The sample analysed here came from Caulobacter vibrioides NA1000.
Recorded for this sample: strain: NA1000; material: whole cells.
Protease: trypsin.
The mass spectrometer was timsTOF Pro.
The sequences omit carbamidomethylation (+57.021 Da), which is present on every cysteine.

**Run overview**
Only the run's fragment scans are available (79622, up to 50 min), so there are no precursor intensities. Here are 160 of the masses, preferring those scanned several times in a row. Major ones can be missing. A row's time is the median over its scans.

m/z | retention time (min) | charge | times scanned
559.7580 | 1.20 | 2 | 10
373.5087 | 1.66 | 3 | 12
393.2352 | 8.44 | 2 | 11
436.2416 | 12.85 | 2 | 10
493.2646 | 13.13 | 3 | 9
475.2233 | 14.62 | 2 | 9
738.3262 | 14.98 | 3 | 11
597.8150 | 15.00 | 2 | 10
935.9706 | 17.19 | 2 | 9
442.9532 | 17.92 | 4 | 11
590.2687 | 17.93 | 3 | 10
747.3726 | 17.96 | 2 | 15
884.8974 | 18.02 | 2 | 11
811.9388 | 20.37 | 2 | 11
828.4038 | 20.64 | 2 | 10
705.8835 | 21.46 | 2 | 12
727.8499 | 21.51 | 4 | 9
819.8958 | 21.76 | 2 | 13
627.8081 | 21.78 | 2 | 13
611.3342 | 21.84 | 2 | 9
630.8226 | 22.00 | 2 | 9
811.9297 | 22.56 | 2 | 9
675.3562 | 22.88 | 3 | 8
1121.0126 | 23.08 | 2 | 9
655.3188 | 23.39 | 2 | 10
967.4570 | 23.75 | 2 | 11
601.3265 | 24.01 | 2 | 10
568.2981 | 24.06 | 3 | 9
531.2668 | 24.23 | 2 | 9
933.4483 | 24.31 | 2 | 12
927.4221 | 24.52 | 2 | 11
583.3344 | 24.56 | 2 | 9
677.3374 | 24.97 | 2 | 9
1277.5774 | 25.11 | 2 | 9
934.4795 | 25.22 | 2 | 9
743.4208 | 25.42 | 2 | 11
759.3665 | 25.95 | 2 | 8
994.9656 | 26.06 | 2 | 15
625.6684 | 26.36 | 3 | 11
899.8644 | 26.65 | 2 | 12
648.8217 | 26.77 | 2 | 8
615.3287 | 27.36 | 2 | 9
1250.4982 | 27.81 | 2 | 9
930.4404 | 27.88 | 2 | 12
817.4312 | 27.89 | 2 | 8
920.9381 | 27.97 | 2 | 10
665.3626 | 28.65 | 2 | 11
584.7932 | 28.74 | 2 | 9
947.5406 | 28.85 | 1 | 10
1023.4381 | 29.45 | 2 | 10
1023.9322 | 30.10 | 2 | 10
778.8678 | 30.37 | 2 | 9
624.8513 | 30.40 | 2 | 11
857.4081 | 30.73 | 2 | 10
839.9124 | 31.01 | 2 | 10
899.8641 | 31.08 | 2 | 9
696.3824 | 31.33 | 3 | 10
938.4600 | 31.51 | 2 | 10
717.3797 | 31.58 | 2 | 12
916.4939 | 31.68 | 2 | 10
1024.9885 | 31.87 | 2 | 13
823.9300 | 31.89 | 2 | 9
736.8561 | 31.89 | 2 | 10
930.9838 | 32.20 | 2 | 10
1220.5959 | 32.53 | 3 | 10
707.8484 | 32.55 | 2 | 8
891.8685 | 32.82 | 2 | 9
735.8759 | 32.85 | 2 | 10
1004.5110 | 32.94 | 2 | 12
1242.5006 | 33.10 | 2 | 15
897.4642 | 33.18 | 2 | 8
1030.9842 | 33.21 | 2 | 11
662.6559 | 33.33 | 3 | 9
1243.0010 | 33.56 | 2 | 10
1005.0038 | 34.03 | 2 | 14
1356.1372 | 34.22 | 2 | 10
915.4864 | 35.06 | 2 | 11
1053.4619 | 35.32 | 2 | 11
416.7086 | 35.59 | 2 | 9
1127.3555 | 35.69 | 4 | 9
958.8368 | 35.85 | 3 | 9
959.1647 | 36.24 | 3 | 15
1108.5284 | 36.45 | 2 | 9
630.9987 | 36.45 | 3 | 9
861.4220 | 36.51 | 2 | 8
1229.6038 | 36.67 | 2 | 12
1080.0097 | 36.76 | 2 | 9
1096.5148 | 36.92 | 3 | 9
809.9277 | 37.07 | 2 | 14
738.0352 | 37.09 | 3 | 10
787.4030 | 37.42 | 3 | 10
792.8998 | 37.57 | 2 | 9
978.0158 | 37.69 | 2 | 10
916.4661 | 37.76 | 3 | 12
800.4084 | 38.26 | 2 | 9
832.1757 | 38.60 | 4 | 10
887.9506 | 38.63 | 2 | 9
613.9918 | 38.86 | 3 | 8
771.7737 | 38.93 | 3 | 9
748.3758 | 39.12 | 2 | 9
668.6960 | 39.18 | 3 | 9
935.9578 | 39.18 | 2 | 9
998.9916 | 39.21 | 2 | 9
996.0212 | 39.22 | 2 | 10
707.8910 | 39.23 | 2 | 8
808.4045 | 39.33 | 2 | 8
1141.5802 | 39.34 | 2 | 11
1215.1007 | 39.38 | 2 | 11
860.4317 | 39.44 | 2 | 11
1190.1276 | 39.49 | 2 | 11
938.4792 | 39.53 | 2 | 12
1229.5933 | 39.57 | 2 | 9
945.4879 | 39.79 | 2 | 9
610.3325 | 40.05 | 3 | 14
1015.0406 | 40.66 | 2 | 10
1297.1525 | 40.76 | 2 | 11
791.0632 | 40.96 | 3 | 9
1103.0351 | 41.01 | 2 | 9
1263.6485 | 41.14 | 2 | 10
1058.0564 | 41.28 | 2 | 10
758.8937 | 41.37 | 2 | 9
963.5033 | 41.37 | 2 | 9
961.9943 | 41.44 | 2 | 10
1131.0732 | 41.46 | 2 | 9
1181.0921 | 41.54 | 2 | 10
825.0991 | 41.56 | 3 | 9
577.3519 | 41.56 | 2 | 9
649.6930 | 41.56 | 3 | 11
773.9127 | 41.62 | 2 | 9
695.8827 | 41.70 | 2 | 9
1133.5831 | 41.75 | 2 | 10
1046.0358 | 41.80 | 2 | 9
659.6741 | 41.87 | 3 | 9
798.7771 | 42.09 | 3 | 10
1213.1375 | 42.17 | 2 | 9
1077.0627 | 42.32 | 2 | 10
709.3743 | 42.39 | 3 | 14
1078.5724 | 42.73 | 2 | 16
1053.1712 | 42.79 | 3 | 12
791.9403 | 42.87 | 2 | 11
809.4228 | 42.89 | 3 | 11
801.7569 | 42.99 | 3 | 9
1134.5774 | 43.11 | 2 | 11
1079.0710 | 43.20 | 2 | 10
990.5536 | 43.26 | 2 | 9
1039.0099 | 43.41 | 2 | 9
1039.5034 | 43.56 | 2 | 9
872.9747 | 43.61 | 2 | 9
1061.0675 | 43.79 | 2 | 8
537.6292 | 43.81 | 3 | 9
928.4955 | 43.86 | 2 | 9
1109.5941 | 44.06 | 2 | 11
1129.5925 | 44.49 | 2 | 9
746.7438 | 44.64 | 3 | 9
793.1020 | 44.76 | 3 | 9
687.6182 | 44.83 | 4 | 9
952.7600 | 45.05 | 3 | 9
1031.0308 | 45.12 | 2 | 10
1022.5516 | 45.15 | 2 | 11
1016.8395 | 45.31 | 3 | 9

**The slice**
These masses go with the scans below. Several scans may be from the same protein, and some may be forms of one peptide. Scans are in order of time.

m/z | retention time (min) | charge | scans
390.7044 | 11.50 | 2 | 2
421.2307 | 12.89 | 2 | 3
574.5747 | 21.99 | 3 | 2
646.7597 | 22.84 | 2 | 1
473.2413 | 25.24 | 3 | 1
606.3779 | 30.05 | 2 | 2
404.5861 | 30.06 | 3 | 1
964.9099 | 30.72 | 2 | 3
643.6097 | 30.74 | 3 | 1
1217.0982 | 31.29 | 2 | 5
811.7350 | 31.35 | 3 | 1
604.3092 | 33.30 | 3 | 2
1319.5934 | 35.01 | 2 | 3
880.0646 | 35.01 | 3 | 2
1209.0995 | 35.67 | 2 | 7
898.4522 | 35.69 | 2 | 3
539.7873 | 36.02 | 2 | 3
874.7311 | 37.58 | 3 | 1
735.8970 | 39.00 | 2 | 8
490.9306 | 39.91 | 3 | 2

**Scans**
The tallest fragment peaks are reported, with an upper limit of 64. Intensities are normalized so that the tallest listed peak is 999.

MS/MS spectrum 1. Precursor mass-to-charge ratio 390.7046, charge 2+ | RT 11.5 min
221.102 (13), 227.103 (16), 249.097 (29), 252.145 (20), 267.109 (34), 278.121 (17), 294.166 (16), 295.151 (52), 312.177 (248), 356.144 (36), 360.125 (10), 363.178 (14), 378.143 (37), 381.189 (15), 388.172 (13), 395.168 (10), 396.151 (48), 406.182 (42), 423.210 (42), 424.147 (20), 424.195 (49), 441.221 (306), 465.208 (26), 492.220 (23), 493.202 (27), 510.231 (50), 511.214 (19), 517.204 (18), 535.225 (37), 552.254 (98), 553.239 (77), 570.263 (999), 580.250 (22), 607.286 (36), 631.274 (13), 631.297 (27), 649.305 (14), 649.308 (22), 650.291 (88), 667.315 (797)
Top candidate: not identified

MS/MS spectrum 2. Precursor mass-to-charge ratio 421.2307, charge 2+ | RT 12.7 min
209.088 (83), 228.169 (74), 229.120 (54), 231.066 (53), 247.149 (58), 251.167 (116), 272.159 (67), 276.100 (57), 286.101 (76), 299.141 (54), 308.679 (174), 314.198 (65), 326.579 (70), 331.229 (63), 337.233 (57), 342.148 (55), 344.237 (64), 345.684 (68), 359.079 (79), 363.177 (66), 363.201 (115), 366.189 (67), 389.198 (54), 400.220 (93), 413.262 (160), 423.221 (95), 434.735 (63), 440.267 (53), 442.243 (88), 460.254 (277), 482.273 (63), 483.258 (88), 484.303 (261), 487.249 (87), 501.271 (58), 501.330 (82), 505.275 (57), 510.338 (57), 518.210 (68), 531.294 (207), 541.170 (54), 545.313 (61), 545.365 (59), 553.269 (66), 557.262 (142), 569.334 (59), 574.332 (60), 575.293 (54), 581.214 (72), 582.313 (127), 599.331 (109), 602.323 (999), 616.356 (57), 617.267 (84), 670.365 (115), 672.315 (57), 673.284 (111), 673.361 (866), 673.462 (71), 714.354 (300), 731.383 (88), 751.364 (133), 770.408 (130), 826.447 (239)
Top candidate: APAAAPSTR (high, 99%)
Explained peaks:
- y(6), 602.323
- y(7), 673.361
- y(4), 460.254
- y(5), 531.294
- y(8), 770.408
- y(3), 363.201
- y(4)-H2O, 442.243

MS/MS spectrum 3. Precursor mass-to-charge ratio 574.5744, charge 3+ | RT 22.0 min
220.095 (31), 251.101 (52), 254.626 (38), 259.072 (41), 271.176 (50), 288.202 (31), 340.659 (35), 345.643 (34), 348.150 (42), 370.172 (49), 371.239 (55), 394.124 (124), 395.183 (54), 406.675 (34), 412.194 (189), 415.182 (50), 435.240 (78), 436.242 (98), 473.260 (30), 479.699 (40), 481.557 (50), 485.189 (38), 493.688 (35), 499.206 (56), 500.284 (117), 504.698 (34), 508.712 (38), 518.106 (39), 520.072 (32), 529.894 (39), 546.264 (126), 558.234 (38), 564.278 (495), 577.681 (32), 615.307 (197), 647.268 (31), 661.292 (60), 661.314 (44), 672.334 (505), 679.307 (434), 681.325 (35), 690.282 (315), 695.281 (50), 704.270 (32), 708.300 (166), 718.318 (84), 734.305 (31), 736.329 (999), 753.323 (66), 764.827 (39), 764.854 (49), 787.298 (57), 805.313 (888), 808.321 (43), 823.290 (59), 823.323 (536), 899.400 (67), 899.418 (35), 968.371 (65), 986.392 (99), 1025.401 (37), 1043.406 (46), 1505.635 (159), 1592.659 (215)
Top candidate: ESGRYDDYGDEM[Oxidation]LR (high, 99%)
Explained peaks:
- y(6), 736.329
- b(7)-H2O, 805.313
- b(7), 823.323
- y(6)-CH4SO, 672.334
- y(4), 564.278
- y(5), 679.307
- b(6)-H2O, 690.282
- y(13), 1592.659
- y(5)-CH4SO, 615.307
- b(4)-H2O, 412.194
- b(6), 708.300
- y(12), 1505.635
- y(4)-H2O, 546.264
- int(YDD), 394.124
- y(4)-CH4SO, 500.284
- b(8), 986.392
- y(6)-H2O, 718.318
- y(3), 435.240
- y(7), 899.400
- y(12)²⁺, 753.323
- b(8)-H2O, 968.371
- y(5)-H2O, 661.292
- y(8)-NH3²⁺, 499.206
- y(3)-CH4SO, 371.239
- y(2)-NH3, 271.176
- b(9), 1043.406
- b(8)-NH3²⁺, 485.189
- b(9)-H2O, 1025.401
- b(8)²⁺, 493.688
- b(6)-H2O²⁺, 345.643
- y(2), 288.202

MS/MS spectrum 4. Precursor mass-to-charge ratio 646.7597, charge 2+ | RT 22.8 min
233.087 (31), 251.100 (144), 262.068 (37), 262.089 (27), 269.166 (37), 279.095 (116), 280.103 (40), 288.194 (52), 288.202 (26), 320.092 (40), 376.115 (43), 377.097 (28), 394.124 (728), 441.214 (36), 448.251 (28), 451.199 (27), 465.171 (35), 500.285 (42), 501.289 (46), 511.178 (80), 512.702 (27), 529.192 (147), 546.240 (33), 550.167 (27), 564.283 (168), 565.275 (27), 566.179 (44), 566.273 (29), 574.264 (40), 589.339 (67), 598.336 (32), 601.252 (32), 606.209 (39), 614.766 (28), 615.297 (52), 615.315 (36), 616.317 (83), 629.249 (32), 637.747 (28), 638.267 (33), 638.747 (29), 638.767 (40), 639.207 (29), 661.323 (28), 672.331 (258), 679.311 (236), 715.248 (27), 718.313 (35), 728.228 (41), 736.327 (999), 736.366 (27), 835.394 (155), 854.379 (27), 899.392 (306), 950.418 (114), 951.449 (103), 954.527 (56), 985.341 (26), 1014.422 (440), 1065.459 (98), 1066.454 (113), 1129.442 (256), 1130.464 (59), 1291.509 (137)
Relative to scan 3, the neutral mass is about 429.20 Da lighter. The peaks in common include scan 3's y(2), y(4), y(5), y(6) and y(7). Shifted by that mass: scan 3's b(6) to 279.095 (b(2) here), b(7) to 394.124 (b(3) here).
Top candidate: YDDYGDEM[Oxidation]LR (high, 99%)
Explained peaks:
- y(6), 736.327
- b(3), 394.124
- y(8), 1014.422
- y(7), 899.392
- y(6)-CH4SO, 672.331
- y(9), 1129.442
- y(5), 679.311
- y(4), 564.283
- y(7)-CH4SO, 835.394
- a(2), 251.100
- b(2), 279.095
- y(8)-CH4SO, 950.418
- b(3)-H2O, 376.115
- y(4)-CH4SO, 500.285
- y(6)-H2O, 718.313
- parent-H2O²⁺, 637.747
- y(2), 288.202

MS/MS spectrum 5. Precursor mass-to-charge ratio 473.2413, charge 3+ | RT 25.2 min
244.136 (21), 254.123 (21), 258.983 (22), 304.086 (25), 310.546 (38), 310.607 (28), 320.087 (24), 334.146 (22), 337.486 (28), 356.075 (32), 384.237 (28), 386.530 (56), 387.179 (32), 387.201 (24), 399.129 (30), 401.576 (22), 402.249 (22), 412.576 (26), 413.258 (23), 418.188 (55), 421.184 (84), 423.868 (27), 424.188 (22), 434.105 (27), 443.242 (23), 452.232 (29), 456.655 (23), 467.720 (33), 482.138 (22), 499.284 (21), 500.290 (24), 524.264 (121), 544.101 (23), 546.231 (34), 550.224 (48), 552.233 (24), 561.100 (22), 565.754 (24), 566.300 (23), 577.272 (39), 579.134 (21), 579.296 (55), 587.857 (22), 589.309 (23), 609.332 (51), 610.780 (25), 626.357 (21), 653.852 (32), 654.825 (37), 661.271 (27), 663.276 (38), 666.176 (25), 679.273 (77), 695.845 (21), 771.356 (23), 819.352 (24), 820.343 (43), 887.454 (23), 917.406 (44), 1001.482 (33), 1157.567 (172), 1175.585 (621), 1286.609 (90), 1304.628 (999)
Top candidate: IEQIVREEMDR (high, 99%)
Explained peaks:
- y(10), 1304.628
- y(9), 1175.585
- y(9)-H2O, 1157.567
- y(8)²⁺, 524.264
- y(10)-H2O, 1286.609
- y(3), 421.184
- y(5), 679.273
- y(9)-H2O²⁺, 579.296
- y(6)²⁺, 418.188
- y(4), 550.224
- y(7)-NH3, 917.406
- int(REEM), 546.231
- y(7)²⁺, 467.720
- y(5)-H2O, 661.271

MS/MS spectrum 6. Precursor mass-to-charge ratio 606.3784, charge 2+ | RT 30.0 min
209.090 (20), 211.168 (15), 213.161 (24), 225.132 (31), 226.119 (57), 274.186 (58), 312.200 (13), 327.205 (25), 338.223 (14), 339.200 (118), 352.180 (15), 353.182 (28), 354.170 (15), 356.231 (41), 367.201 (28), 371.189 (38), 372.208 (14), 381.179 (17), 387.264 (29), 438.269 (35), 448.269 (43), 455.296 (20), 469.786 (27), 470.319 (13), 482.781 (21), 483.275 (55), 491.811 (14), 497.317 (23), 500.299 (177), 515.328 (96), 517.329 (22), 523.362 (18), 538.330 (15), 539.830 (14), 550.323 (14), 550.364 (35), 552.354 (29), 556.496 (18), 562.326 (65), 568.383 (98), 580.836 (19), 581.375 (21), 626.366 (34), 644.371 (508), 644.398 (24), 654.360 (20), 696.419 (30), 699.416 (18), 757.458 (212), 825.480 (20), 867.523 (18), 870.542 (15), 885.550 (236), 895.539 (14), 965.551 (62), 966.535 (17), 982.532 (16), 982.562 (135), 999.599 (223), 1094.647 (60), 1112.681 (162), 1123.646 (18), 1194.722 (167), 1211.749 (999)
Top candidate: VLNKIEQIVR (high, 99%)
Explained peaks:
- parent, 1211.749
- y(5), 644.371
- y(7), 885.550
- y(8), 999.599
- y(6), 757.458
- y(8)²⁺, 500.299
- y(9), 1112.681
- y(8)-NH3, 982.562
- b(5), 568.383
- y(4), 515.328
- y(9)-H2O, 1094.647
- y(2), 274.186
- int(LNK), 356.231
- int(IEQ), 371.189
- b(4)-NH3, 438.269
- b(5)-H2O, 550.364
- y(5)-H2O, 626.366
- y(3), 387.264
- int(IEQ-H2O), 353.182
- b(8)²⁺, 469.786
- b(3), 327.205
- b(2), 213.161
- y(4)-H2O, 497.317
- b(7), 825.480
- b(4), 455.296

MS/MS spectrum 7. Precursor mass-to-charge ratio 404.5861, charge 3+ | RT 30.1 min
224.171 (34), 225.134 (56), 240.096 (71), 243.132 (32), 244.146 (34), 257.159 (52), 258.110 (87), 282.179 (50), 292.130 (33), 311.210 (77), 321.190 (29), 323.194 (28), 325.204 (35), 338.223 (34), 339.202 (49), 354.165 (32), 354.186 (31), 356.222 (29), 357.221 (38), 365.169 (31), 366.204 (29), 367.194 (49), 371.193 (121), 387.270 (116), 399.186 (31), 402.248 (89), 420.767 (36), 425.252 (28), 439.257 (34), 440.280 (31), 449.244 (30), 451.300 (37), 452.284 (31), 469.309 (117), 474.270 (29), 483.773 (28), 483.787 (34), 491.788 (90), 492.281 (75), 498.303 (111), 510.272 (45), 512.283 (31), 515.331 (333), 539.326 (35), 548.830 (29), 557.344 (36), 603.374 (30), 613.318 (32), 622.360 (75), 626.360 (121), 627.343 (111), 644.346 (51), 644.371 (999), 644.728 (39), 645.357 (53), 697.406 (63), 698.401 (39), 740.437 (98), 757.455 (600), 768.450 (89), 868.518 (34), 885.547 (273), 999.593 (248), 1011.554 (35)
Same neutral mass as scan 6, in a different charge state and at about the same time. Recurring here: scan 6's y(3), y(4), y(5), y(6), y(7) and y(8).
Top candidate: VLNKIEQIVR (high, 99%)
Explained peaks:
- y(5), 644.371
- y(6), 757.455
- y(4), 515.331
- y(7), 885.547
- y(8), 999.593
- y(5)-H2O, 626.360
- int(IEQ), 371.193
- int(LNKI), 469.309
- y(3), 387.270
- y(5)-NH3, 627.343
- y(4)-NH3, 498.303
- y(8)-NH3²⁺, 491.788
- int(EQ), 258.110
- int(EQ-H2O), 240.096
- y(2)-NH3, 257.159
- y(7)-NH3, 868.518
- int(IE), 243.132

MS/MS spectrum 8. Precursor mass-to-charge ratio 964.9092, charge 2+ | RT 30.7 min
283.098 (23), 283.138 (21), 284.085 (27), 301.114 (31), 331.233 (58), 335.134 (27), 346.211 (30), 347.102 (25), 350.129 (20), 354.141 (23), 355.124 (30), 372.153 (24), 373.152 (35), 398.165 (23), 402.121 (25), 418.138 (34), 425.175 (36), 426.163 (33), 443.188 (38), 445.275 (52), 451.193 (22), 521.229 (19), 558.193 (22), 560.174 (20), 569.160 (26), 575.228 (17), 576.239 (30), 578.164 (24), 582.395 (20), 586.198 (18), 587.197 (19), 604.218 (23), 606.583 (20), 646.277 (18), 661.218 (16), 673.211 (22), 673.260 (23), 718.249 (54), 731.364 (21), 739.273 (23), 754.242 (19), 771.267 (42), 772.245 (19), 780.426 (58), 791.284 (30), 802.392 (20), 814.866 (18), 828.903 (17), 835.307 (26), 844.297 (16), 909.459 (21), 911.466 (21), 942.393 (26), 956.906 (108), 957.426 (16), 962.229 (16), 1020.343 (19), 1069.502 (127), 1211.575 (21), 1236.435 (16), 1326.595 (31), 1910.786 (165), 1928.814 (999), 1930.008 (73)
Top candidate: QGDAACDAACETAYNALK (high, 99%)
Explained peaks:
- parent, 1928.814
- y(9), 1069.502
- y(3), 331.233
- y(7), 780.426
- b(7), 718.249
- y(4), 445.275
- b(8)-H2O, 771.267
- b(5), 443.188
- b(5)-H2O, 425.175
- int(DAAC), 418.138
- b(5)-NH3, 426.163
- b(3), 301.114
- y(12), 1326.595
- b(4)-NH3, 355.124
- b(3)-NH3, 284.085
- int(ACD), 347.102
- b(4), 372.153
- b(3)-H2O, 283.098
- b(4)-H2O, 354.141
- y(8), 909.459
- y(11), 1211.575
- b(8)-NH3, 772.245
- b(10), 1020.343
- b(6)-NH3, 586.198
- y(15)²⁺, 814.866

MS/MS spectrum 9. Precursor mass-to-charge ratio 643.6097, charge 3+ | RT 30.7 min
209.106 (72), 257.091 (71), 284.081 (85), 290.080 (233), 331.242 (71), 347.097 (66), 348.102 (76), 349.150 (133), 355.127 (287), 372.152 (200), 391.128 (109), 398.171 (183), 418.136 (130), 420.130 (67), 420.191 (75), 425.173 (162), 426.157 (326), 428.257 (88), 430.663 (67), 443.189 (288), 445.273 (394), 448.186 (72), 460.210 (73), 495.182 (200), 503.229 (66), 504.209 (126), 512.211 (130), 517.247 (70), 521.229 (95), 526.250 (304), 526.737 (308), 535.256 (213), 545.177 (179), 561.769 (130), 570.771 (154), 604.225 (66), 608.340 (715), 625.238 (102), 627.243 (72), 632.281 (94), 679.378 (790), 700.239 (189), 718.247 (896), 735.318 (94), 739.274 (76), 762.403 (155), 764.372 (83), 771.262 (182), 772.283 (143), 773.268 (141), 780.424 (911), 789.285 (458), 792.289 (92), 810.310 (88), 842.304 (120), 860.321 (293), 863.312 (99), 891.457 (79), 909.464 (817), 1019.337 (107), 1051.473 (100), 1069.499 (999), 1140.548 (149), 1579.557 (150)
The same neutral mass as scan 8, in a different charge state and at about the same time. Shared peaks include scan 8's b(4), b(5), b(7), y(4), y(7), y(8) and y(9).
Top candidate: QGDAACDAACETAYNALK (high, 99%)
Explained peaks:
- y(9), 1069.499
- y(7), 780.424
- b(7), 718.247
- y(8), 909.464
- y(6), 679.378
- y(5), 608.340
- b(8), 789.285
- y(4), 445.273
- y(9)-NH3²⁺, 526.737
- y(9)-H2O²⁺, 526.250
- b(9), 860.321
- b(5), 443.189
- b(4)-NH3, 355.127
- int(CE), 290.080
- y(9)²⁺, 535.256
- b(4), 372.152
- b(7)-H2O, 700.239
- y(10)²⁺, 570.771
- int(AYN), 349.150
- int(DAAC), 418.136
- y(10)-H2O²⁺, 561.769
- b(9)-H2O, 842.304
- int(CET), 391.128
- y(8)-H2O, 891.457
- int(AYNA), 420.191

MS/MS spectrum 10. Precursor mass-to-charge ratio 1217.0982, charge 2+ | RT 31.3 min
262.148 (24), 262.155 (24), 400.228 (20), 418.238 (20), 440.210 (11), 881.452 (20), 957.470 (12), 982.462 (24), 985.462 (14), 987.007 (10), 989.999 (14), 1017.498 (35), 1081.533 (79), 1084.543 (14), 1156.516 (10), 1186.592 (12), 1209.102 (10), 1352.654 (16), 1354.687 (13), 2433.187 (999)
Top candidate: ATVQGPDGQQVPVQM[Oxidation]GSYGVGVSR (fairly high, 90%)
Explained peaks:
- parent, 2433.187
- b(11), 1081.533
- y(20)²⁺, 1017.498
- y(2), 262.148
- b(10), 982.462
- y(9), 881.452
- y(4), 418.238
- y(4)-H2O, 400.228
- y(13), 1352.654
- b(5)-NH3, 440.210

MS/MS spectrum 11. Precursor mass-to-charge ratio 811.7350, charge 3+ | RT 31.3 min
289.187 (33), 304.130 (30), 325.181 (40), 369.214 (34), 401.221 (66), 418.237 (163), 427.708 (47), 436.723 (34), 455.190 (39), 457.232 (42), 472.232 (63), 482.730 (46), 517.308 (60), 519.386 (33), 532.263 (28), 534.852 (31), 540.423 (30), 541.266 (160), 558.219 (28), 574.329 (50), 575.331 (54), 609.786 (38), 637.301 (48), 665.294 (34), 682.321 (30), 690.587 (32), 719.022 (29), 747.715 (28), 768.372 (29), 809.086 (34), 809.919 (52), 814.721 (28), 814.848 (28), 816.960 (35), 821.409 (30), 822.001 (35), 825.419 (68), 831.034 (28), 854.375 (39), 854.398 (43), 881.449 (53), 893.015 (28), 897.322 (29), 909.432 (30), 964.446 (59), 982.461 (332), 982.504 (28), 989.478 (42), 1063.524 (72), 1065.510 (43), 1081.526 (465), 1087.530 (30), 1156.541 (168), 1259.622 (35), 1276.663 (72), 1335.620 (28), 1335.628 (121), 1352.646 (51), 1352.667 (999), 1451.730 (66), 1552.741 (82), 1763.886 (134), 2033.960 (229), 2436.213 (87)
Same neutral mass as scan 10, at another charge and at about the same time. Shared peaks include that scan's b(10), b(11), y(4), y(9) and y(13).
Top candidate: ATVQGPDGQQVPVQM[Oxidation]GSYGVGVSR (fairly high, 90%)
Explained peaks:
- y(13), 1352.667
- b(11), 1081.526
- b(10), 982.461
- y(20), 2033.960
- y(11), 1156.541
- y(4), 418.237
- y(13)-NH3, 1335.628
- b(15), 1552.741
- b(11)-H2O, 1063.524
- y(14), 1451.730
- y(5), 517.308
- b(10)-H2O, 964.446
- y(9), 881.449
- y(6), 574.329
- b(9), 854.398
- b(13)-H2O, 1259.622

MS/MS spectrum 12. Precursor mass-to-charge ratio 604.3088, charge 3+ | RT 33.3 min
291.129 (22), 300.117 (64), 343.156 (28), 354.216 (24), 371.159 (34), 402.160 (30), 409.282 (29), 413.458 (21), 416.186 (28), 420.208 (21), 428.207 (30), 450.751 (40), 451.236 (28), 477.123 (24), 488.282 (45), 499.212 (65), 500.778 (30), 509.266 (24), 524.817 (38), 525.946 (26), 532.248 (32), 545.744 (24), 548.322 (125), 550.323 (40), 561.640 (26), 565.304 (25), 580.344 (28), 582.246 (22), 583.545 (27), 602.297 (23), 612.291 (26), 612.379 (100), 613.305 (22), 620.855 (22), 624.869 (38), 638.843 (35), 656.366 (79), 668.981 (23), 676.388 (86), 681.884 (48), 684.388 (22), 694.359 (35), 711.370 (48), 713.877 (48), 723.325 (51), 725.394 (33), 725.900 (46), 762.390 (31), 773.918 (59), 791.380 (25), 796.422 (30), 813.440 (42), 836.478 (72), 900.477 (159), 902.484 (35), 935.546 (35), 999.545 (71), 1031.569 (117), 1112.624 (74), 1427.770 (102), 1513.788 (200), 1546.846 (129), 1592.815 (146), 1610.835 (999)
Top candidate: EAPSDAQIVSHQLM[Oxidation]LR (high, 99%)
Explained peaks:
- y(14), 1610.835
- y(13), 1513.788
- y(7), 900.477
- y(14)-H2O, 1592.815
- y(14)-CH4SO, 1546.846
- y(4), 548.322
- y(5), 676.388
- y(11)²⁺, 656.366
- y(9), 1112.624
- y(7)-CH4SO, 836.478
- y(8), 999.545
- y(12)²⁺, 713.877
- y(12)-CH4SO²⁺, 681.884
- y(6), 813.440
- y(8)-CH4SO, 935.546
- int(APSD), 371.159
- y(6)-NH3, 796.422
- y(10)²⁺, 620.855

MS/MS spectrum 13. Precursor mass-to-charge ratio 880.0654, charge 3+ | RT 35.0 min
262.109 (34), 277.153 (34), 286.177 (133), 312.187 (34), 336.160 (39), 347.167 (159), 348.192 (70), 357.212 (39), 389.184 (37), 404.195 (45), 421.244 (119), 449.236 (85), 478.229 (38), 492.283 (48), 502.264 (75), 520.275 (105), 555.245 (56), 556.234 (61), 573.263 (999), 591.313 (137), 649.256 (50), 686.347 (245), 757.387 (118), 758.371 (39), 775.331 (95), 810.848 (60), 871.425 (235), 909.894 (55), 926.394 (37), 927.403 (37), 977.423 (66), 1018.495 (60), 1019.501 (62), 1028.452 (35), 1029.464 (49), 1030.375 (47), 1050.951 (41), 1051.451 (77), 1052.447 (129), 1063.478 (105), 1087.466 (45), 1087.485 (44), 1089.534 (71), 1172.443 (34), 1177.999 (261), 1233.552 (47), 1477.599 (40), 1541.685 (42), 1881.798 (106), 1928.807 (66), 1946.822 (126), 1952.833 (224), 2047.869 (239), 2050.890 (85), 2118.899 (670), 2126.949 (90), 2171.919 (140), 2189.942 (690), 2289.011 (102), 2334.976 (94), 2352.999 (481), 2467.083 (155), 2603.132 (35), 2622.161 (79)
Top candidate: TALYAATEEM[Oxidation]HDEAAFNALPEGDR (high, 99%)
Explained peaks:
- y(5), 573.263
- y(20), 2189.942
- y(19), 2118.899
- y(21), 2352.999
- y(6), 686.347
- y(18), 2047.869
- y(8), 871.425
- b(18), 1952.833
- y(3), 347.167
- y(20)-H2O, 2171.919
- b(6), 591.313
- b(3), 286.177
- y(17), 1946.822
- a(4), 421.244
- y(7), 757.387
- b(17), 1881.798
- b(5), 520.275
- y(21)-CH4SO, 2289.011
- b(14)²⁺, 775.331
- y(21)-H2O, 2334.976
- b(4), 449.236
- y(19)-NH3²⁺, 1051.451
- b(5)-H2O, 502.264
- y(10), 1089.534
- int(ALY), 348.192
- y(17)-H2O, 1928.807
- y(9)+i, 1019.501
- y(5)-NH3, 556.234
- y(9), 1018.495
- b(15)²⁺, 810.848
- a(5), 492.283
- y(22)²⁺, 1233.552
- int(AAFN), 404.195
- y(14), 1541.685
- y(19)-H2O²⁺, 1050.951
- int(LY), 277.153

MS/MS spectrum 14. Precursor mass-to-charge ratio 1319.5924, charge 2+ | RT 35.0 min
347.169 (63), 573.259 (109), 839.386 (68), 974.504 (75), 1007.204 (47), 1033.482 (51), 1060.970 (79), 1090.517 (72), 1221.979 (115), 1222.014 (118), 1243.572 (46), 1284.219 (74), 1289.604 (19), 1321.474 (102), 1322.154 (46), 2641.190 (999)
Top candidate: TALYAATEEM[Oxidation]HDEAAFNALPEGDR (low, 60%)
Explained peaks:
- y(5), 573.259
- y(3), 347.169
- b(19)²⁺, 1033.482
- y(12), 1289.604

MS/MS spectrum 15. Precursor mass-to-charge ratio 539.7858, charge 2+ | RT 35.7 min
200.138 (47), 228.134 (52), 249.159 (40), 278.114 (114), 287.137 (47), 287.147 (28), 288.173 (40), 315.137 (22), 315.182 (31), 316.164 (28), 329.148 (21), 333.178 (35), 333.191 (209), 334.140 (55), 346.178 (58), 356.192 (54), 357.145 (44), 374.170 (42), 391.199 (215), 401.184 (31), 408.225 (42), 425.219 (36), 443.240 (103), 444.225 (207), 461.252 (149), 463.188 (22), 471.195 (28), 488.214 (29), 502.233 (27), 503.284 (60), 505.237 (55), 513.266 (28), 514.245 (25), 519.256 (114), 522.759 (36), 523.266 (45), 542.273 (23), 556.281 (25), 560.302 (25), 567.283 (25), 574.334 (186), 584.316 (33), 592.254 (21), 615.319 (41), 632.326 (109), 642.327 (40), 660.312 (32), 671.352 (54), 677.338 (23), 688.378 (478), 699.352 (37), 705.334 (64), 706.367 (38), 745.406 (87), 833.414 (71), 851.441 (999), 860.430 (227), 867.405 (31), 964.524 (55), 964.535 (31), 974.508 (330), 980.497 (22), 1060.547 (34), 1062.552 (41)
Top candidate: NLYNIQWK (high, 99%)
Explained peaks:
- y(6), 851.441
- y(5), 688.378
- b(3), 391.199
- y(2), 333.191
- y(3)-NH3, 444.225
- y(4), 574.334
- y(3), 461.252
- int(YN), 278.114
- int(YNIQ), 519.256
- y(3)-H2O, 443.240
- y(7), 964.524
- b(4), 505.237
- int(NIQ), 356.192
- y(5)-NH3, 671.352
- b(2), 228.134
- a(2), 200.138
- b(3)-NH3, 374.170
- y(2)-H2O, 315.182
- b(4)-NH3, 488.214
- y(2)-NH3, 316.164
- int(NIQW), 542.273
Looks chimeric with: AFDIEGLGEK (2+), giving y(3) 333.178, b(3) 334.140, y(5) 503.284, y(6) 632.326, y(7) 745.406, y(8) 860.430

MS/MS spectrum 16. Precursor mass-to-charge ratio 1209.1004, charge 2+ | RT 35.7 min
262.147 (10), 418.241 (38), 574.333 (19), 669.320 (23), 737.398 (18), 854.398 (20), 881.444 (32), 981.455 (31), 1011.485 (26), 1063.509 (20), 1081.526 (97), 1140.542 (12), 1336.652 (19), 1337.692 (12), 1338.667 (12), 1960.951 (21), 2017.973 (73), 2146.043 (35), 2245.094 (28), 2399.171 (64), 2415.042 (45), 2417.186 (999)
Relative to scan 10, the neutral mass is about 16.00 Da lighter. Recurring here: that scan's b(11), y(2), y(4) and y(9). Moved by the same mass: that scan's y(13) to 1336.652.
Top candidate: ATVQGPDGQQVPVQMGSYGVGVSR (high, 99%)
Explained peaks:
- parent, 2417.186
- b(11), 1081.526
- y(20), 2017.973
- y(4), 418.241
- y(21), 2146.043
- y(9), 881.444
- y(22), 2245.094
- b(7), 669.320
- y(19), 1960.951
- b(9), 854.398
- b(11)-H2O, 1063.509
- y(6), 574.333
- y(13), 1336.652
- y(7), 737.398
- y(11), 1140.542
- y(2), 262.147

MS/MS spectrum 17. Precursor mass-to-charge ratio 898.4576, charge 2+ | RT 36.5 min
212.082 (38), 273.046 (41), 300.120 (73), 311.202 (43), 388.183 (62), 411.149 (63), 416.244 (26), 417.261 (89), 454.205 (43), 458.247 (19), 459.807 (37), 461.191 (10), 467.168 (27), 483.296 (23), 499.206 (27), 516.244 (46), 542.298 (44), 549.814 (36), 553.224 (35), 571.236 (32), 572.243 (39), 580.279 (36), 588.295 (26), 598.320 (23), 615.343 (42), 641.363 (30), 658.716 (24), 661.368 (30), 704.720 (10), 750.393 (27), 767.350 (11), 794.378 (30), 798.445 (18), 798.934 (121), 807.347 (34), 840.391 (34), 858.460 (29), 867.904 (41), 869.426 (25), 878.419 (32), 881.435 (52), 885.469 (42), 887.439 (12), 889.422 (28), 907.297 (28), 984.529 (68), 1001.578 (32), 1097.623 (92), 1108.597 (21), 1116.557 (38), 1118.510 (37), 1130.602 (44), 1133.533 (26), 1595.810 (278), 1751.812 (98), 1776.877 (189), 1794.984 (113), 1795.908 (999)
Compared with scan 12, this peptide measures about 15.00 Da lighter. Moved by the same mass: that scan's y(5) to 661.368, y(6) to 798.445, y(7) to 885.469, y(8) to 984.529, y(9) to 1097.623.
Top candidate: EAPSDAQIVSHQ[Deamidated]LMLR (medium, 80%)
Explained peaks:
- parent, 1795.908
- y(14), 1595.810
- y(9), 1097.623
- y(8), 984.529
- y(7), 885.469
- b(11)-NH3, 1118.510
- b(6)-H2O, 553.224
- b(6), 571.236
- y(5), 661.368
- b(8)-H2O, 794.378
- y(6), 798.445

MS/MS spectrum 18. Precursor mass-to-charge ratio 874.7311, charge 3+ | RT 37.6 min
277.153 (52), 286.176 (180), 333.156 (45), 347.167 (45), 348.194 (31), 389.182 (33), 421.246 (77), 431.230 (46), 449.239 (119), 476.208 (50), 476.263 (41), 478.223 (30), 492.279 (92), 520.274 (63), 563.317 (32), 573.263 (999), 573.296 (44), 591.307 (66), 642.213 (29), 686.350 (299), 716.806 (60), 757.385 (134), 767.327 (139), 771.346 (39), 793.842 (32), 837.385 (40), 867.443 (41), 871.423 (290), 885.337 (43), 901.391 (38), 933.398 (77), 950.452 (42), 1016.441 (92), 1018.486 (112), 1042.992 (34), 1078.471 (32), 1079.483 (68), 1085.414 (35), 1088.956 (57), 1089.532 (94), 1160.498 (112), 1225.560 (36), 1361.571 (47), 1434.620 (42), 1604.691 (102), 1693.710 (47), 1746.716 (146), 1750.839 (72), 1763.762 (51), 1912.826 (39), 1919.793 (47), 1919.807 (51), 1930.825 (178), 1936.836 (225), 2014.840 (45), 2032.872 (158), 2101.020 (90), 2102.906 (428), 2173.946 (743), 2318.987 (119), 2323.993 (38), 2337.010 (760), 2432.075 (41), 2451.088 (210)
Relative to scan 13, this peptide measures about 16.00 Da lighter. Shared peaks include scan 13's b(6), y(3), y(5), y(6), y(7), y(8), y(9) and y(10). Shifted by that mass, divided by the ion's charge: scan 13's b(14)²⁺ to 767.327, b(18) to 1936.836, y(17) to 1930.825, y(19) to 2102.906, y(20) to 2173.946.
Top candidate: TALYAATEEMHDEAAFNALPEGDR (high, 99%)
Explained peaks:
- y(5), 573.263
- y(21), 2337.010
- y(20), 2173.946
- y(19), 2102.906
- y(6), 686.350
- y(8), 871.423
- b(18), 1936.836
- b(3), 286.176
- y(17), 1930.825
- b(19)-NH3, 2032.872
- b(14)²⁺, 767.327
- y(7), 757.385
- b(4), 449.239
- y(21)-H2O, 2318.987
- y(9), 1018.486
- y(21)-NH3²⁺, 1160.498
- b(15), 1604.691
- y(10), 1089.532
- a(5), 492.279
- y(18)²⁺, 1016.441
- a(4), 421.246
- b(17)²⁺, 933.398
- b(6), 591.307
- b(5), 520.274
- int(LY), 277.153
- b(18)-NH3, 1919.807
- y(4), 476.208
- b(4)-H2O, 431.230
- y(18)-NH3, 2014.840
- int(AFN), 333.156
- y(3), 347.167
- b(6)-H2O, 573.296
- b(9), 950.452
- y(22)-H2O, 2432.075
- y(14)²⁺, 771.346
- y(17)-H2O, 1912.826
- y(16)²⁺, 901.391
- y(22)²⁺, 1225.560
- b(15)-H2O²⁺, 793.842
- a(6), 563.317
- y(20)-H2O²⁺, 1078.471
- int(ALY), 348.194

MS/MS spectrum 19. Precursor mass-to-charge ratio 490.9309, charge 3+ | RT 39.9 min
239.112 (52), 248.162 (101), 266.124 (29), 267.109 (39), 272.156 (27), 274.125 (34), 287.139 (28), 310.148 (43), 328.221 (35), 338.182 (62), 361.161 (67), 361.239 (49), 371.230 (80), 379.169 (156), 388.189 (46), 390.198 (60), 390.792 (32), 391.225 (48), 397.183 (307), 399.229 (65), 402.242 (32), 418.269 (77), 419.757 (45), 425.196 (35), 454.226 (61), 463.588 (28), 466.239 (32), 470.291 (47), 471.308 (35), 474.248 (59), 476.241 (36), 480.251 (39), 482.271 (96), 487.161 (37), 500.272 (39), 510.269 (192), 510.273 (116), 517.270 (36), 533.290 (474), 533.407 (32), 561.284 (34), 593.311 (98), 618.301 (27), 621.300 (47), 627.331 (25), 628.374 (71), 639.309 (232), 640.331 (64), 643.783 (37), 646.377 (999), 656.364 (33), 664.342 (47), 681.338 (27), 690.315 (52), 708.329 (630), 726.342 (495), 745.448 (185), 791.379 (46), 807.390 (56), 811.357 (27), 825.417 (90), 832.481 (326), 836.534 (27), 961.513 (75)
Top candidate: HTASLESVLDGLTK (high, 99%)
Explained peaks:
- y(6), 646.377
- b(7)-H2O, 708.329
- b(7), 726.342
- y(5), 533.290
- y(8), 832.481
- b(4), 397.183
- b(6), 639.309
- b(5), 510.269
- y(7), 745.448
- b(4)-H2O, 379.169
- y(2), 248.162
- a(5), 482.271
- b(8), 825.417
- y(4), 418.269
- y(9), 961.513
- y(6)-H2O, 628.374
- b(8)-H2O, 807.390
- b(2), 239.112
- y(3), 361.239
- b(6)-H2O, 621.300
- b(3), 310.148

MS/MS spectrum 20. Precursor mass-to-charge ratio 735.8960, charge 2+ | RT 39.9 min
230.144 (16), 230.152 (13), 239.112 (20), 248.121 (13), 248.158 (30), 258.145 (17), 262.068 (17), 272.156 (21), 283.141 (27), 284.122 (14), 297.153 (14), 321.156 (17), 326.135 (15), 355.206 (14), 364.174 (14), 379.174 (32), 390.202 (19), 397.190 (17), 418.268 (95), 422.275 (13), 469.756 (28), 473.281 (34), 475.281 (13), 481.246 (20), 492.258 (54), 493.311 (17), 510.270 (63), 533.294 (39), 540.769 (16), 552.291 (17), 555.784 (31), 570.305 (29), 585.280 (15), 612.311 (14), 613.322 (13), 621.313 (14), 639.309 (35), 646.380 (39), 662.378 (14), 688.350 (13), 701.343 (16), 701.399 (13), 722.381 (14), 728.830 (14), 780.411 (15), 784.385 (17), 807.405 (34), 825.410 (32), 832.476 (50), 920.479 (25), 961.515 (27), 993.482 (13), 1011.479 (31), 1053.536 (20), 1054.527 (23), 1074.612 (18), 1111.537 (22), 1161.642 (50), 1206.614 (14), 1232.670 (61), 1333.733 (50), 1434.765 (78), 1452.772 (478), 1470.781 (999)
Same neutral mass as scan 19, in a different charge state and at about the same time. Recurring here: scan 19's b(6), b(8), y(2), y(4), y(5), y(6), y(8) and y(9).
Top candidate: HTASLESVLDGLTK (high, 99%)
Explained peaks:
- parent, 1470.781
- y(4), 418.268
- b(5), 510.270
- y(12), 1232.670
- b(5)-H2O, 492.258
- y(8), 832.476
- y(11), 1161.642
- y(13), 1333.733
- y(5), 533.294
- y(6), 646.380
- b(6), 639.309
- b(8)-H2O, 807.405
- b(4)-H2O, 379.174
- b(8), 825.410
- b(11)²⁺, 555.784
- y(2), 248.158
- b(9)²⁺, 469.756
- y(9), 961.515
- b(9)-H2O, 920.479
- b(10), 1053.536
- b(2), 239.112
- y(10), 1074.612
- b(4), 397.190
- b(12)²⁺, 612.311
- y(2)-H2O, 230.152

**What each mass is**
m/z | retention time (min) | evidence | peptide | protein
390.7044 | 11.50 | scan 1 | unknown | -
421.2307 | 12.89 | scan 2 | APAAAPSTR | Conserved hypothetical cytosolic protein (A0A0H3C5R2)
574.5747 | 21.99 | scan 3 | ESGRYDDYGDEM[Oxidation]LR | proS
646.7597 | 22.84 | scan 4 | YDDYGDEM[Oxidation]LR | proS
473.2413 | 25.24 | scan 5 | IEQIVREEMDR | proS
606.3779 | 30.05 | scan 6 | VLNKIEQIVR | proS
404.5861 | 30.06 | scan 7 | VLNKIEQIVR | proS
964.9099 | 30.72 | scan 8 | QGDAACDAACETAYNALK | proS
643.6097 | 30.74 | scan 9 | QGDAACDAACETAYNALK | proS
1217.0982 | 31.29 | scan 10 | ATVQGPDGQQVPVQM[Oxidation]GSYGVGVSR | proS
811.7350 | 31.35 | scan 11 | ATVQGPDGQQVPVQM[Oxidation]GSYGVGVSR | proS
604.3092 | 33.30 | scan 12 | EAPSDAQIVSHQLM[Oxidation]LR | proS
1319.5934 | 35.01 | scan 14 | TALYAATEEM[Oxidation]HDEAAFNALPEGDR (uncertain) | proS, if the peptide is right
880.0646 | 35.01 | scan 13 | TALYAATEEM[Oxidation]HDEAAFNALPEGDR | proS
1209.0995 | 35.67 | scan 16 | ATVQGPDGQQVPVQMGSYGVGVSR | proS
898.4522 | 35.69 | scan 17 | EAPSDAQIVSHQ[Deamidated]LMLR (uncertain) | proS, if the peptide is right
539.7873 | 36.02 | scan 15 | NLYNIQWK | proS
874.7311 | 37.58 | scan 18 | TALYAATEEMHDEAAFNALPEGDR | proS
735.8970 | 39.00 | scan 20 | HTASLESVLDGLTK | proS
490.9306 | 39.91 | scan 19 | HTASLESVLDGLTK | proS

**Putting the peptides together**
- Scans 3, 4, 5, 6, 7, 8, 9, 10, 11, 12, 13, 15, 16, 18, 19 and 20: 10 peptides of Proline--tRNA ligase (proS, B8GWT1). These scans cover residues 13-28, 49-63, 82-95, 131-138, 252-275, 299-322, 355-372 and 426-439 of its 443 residues. Scans 14 and 17 may belong here too.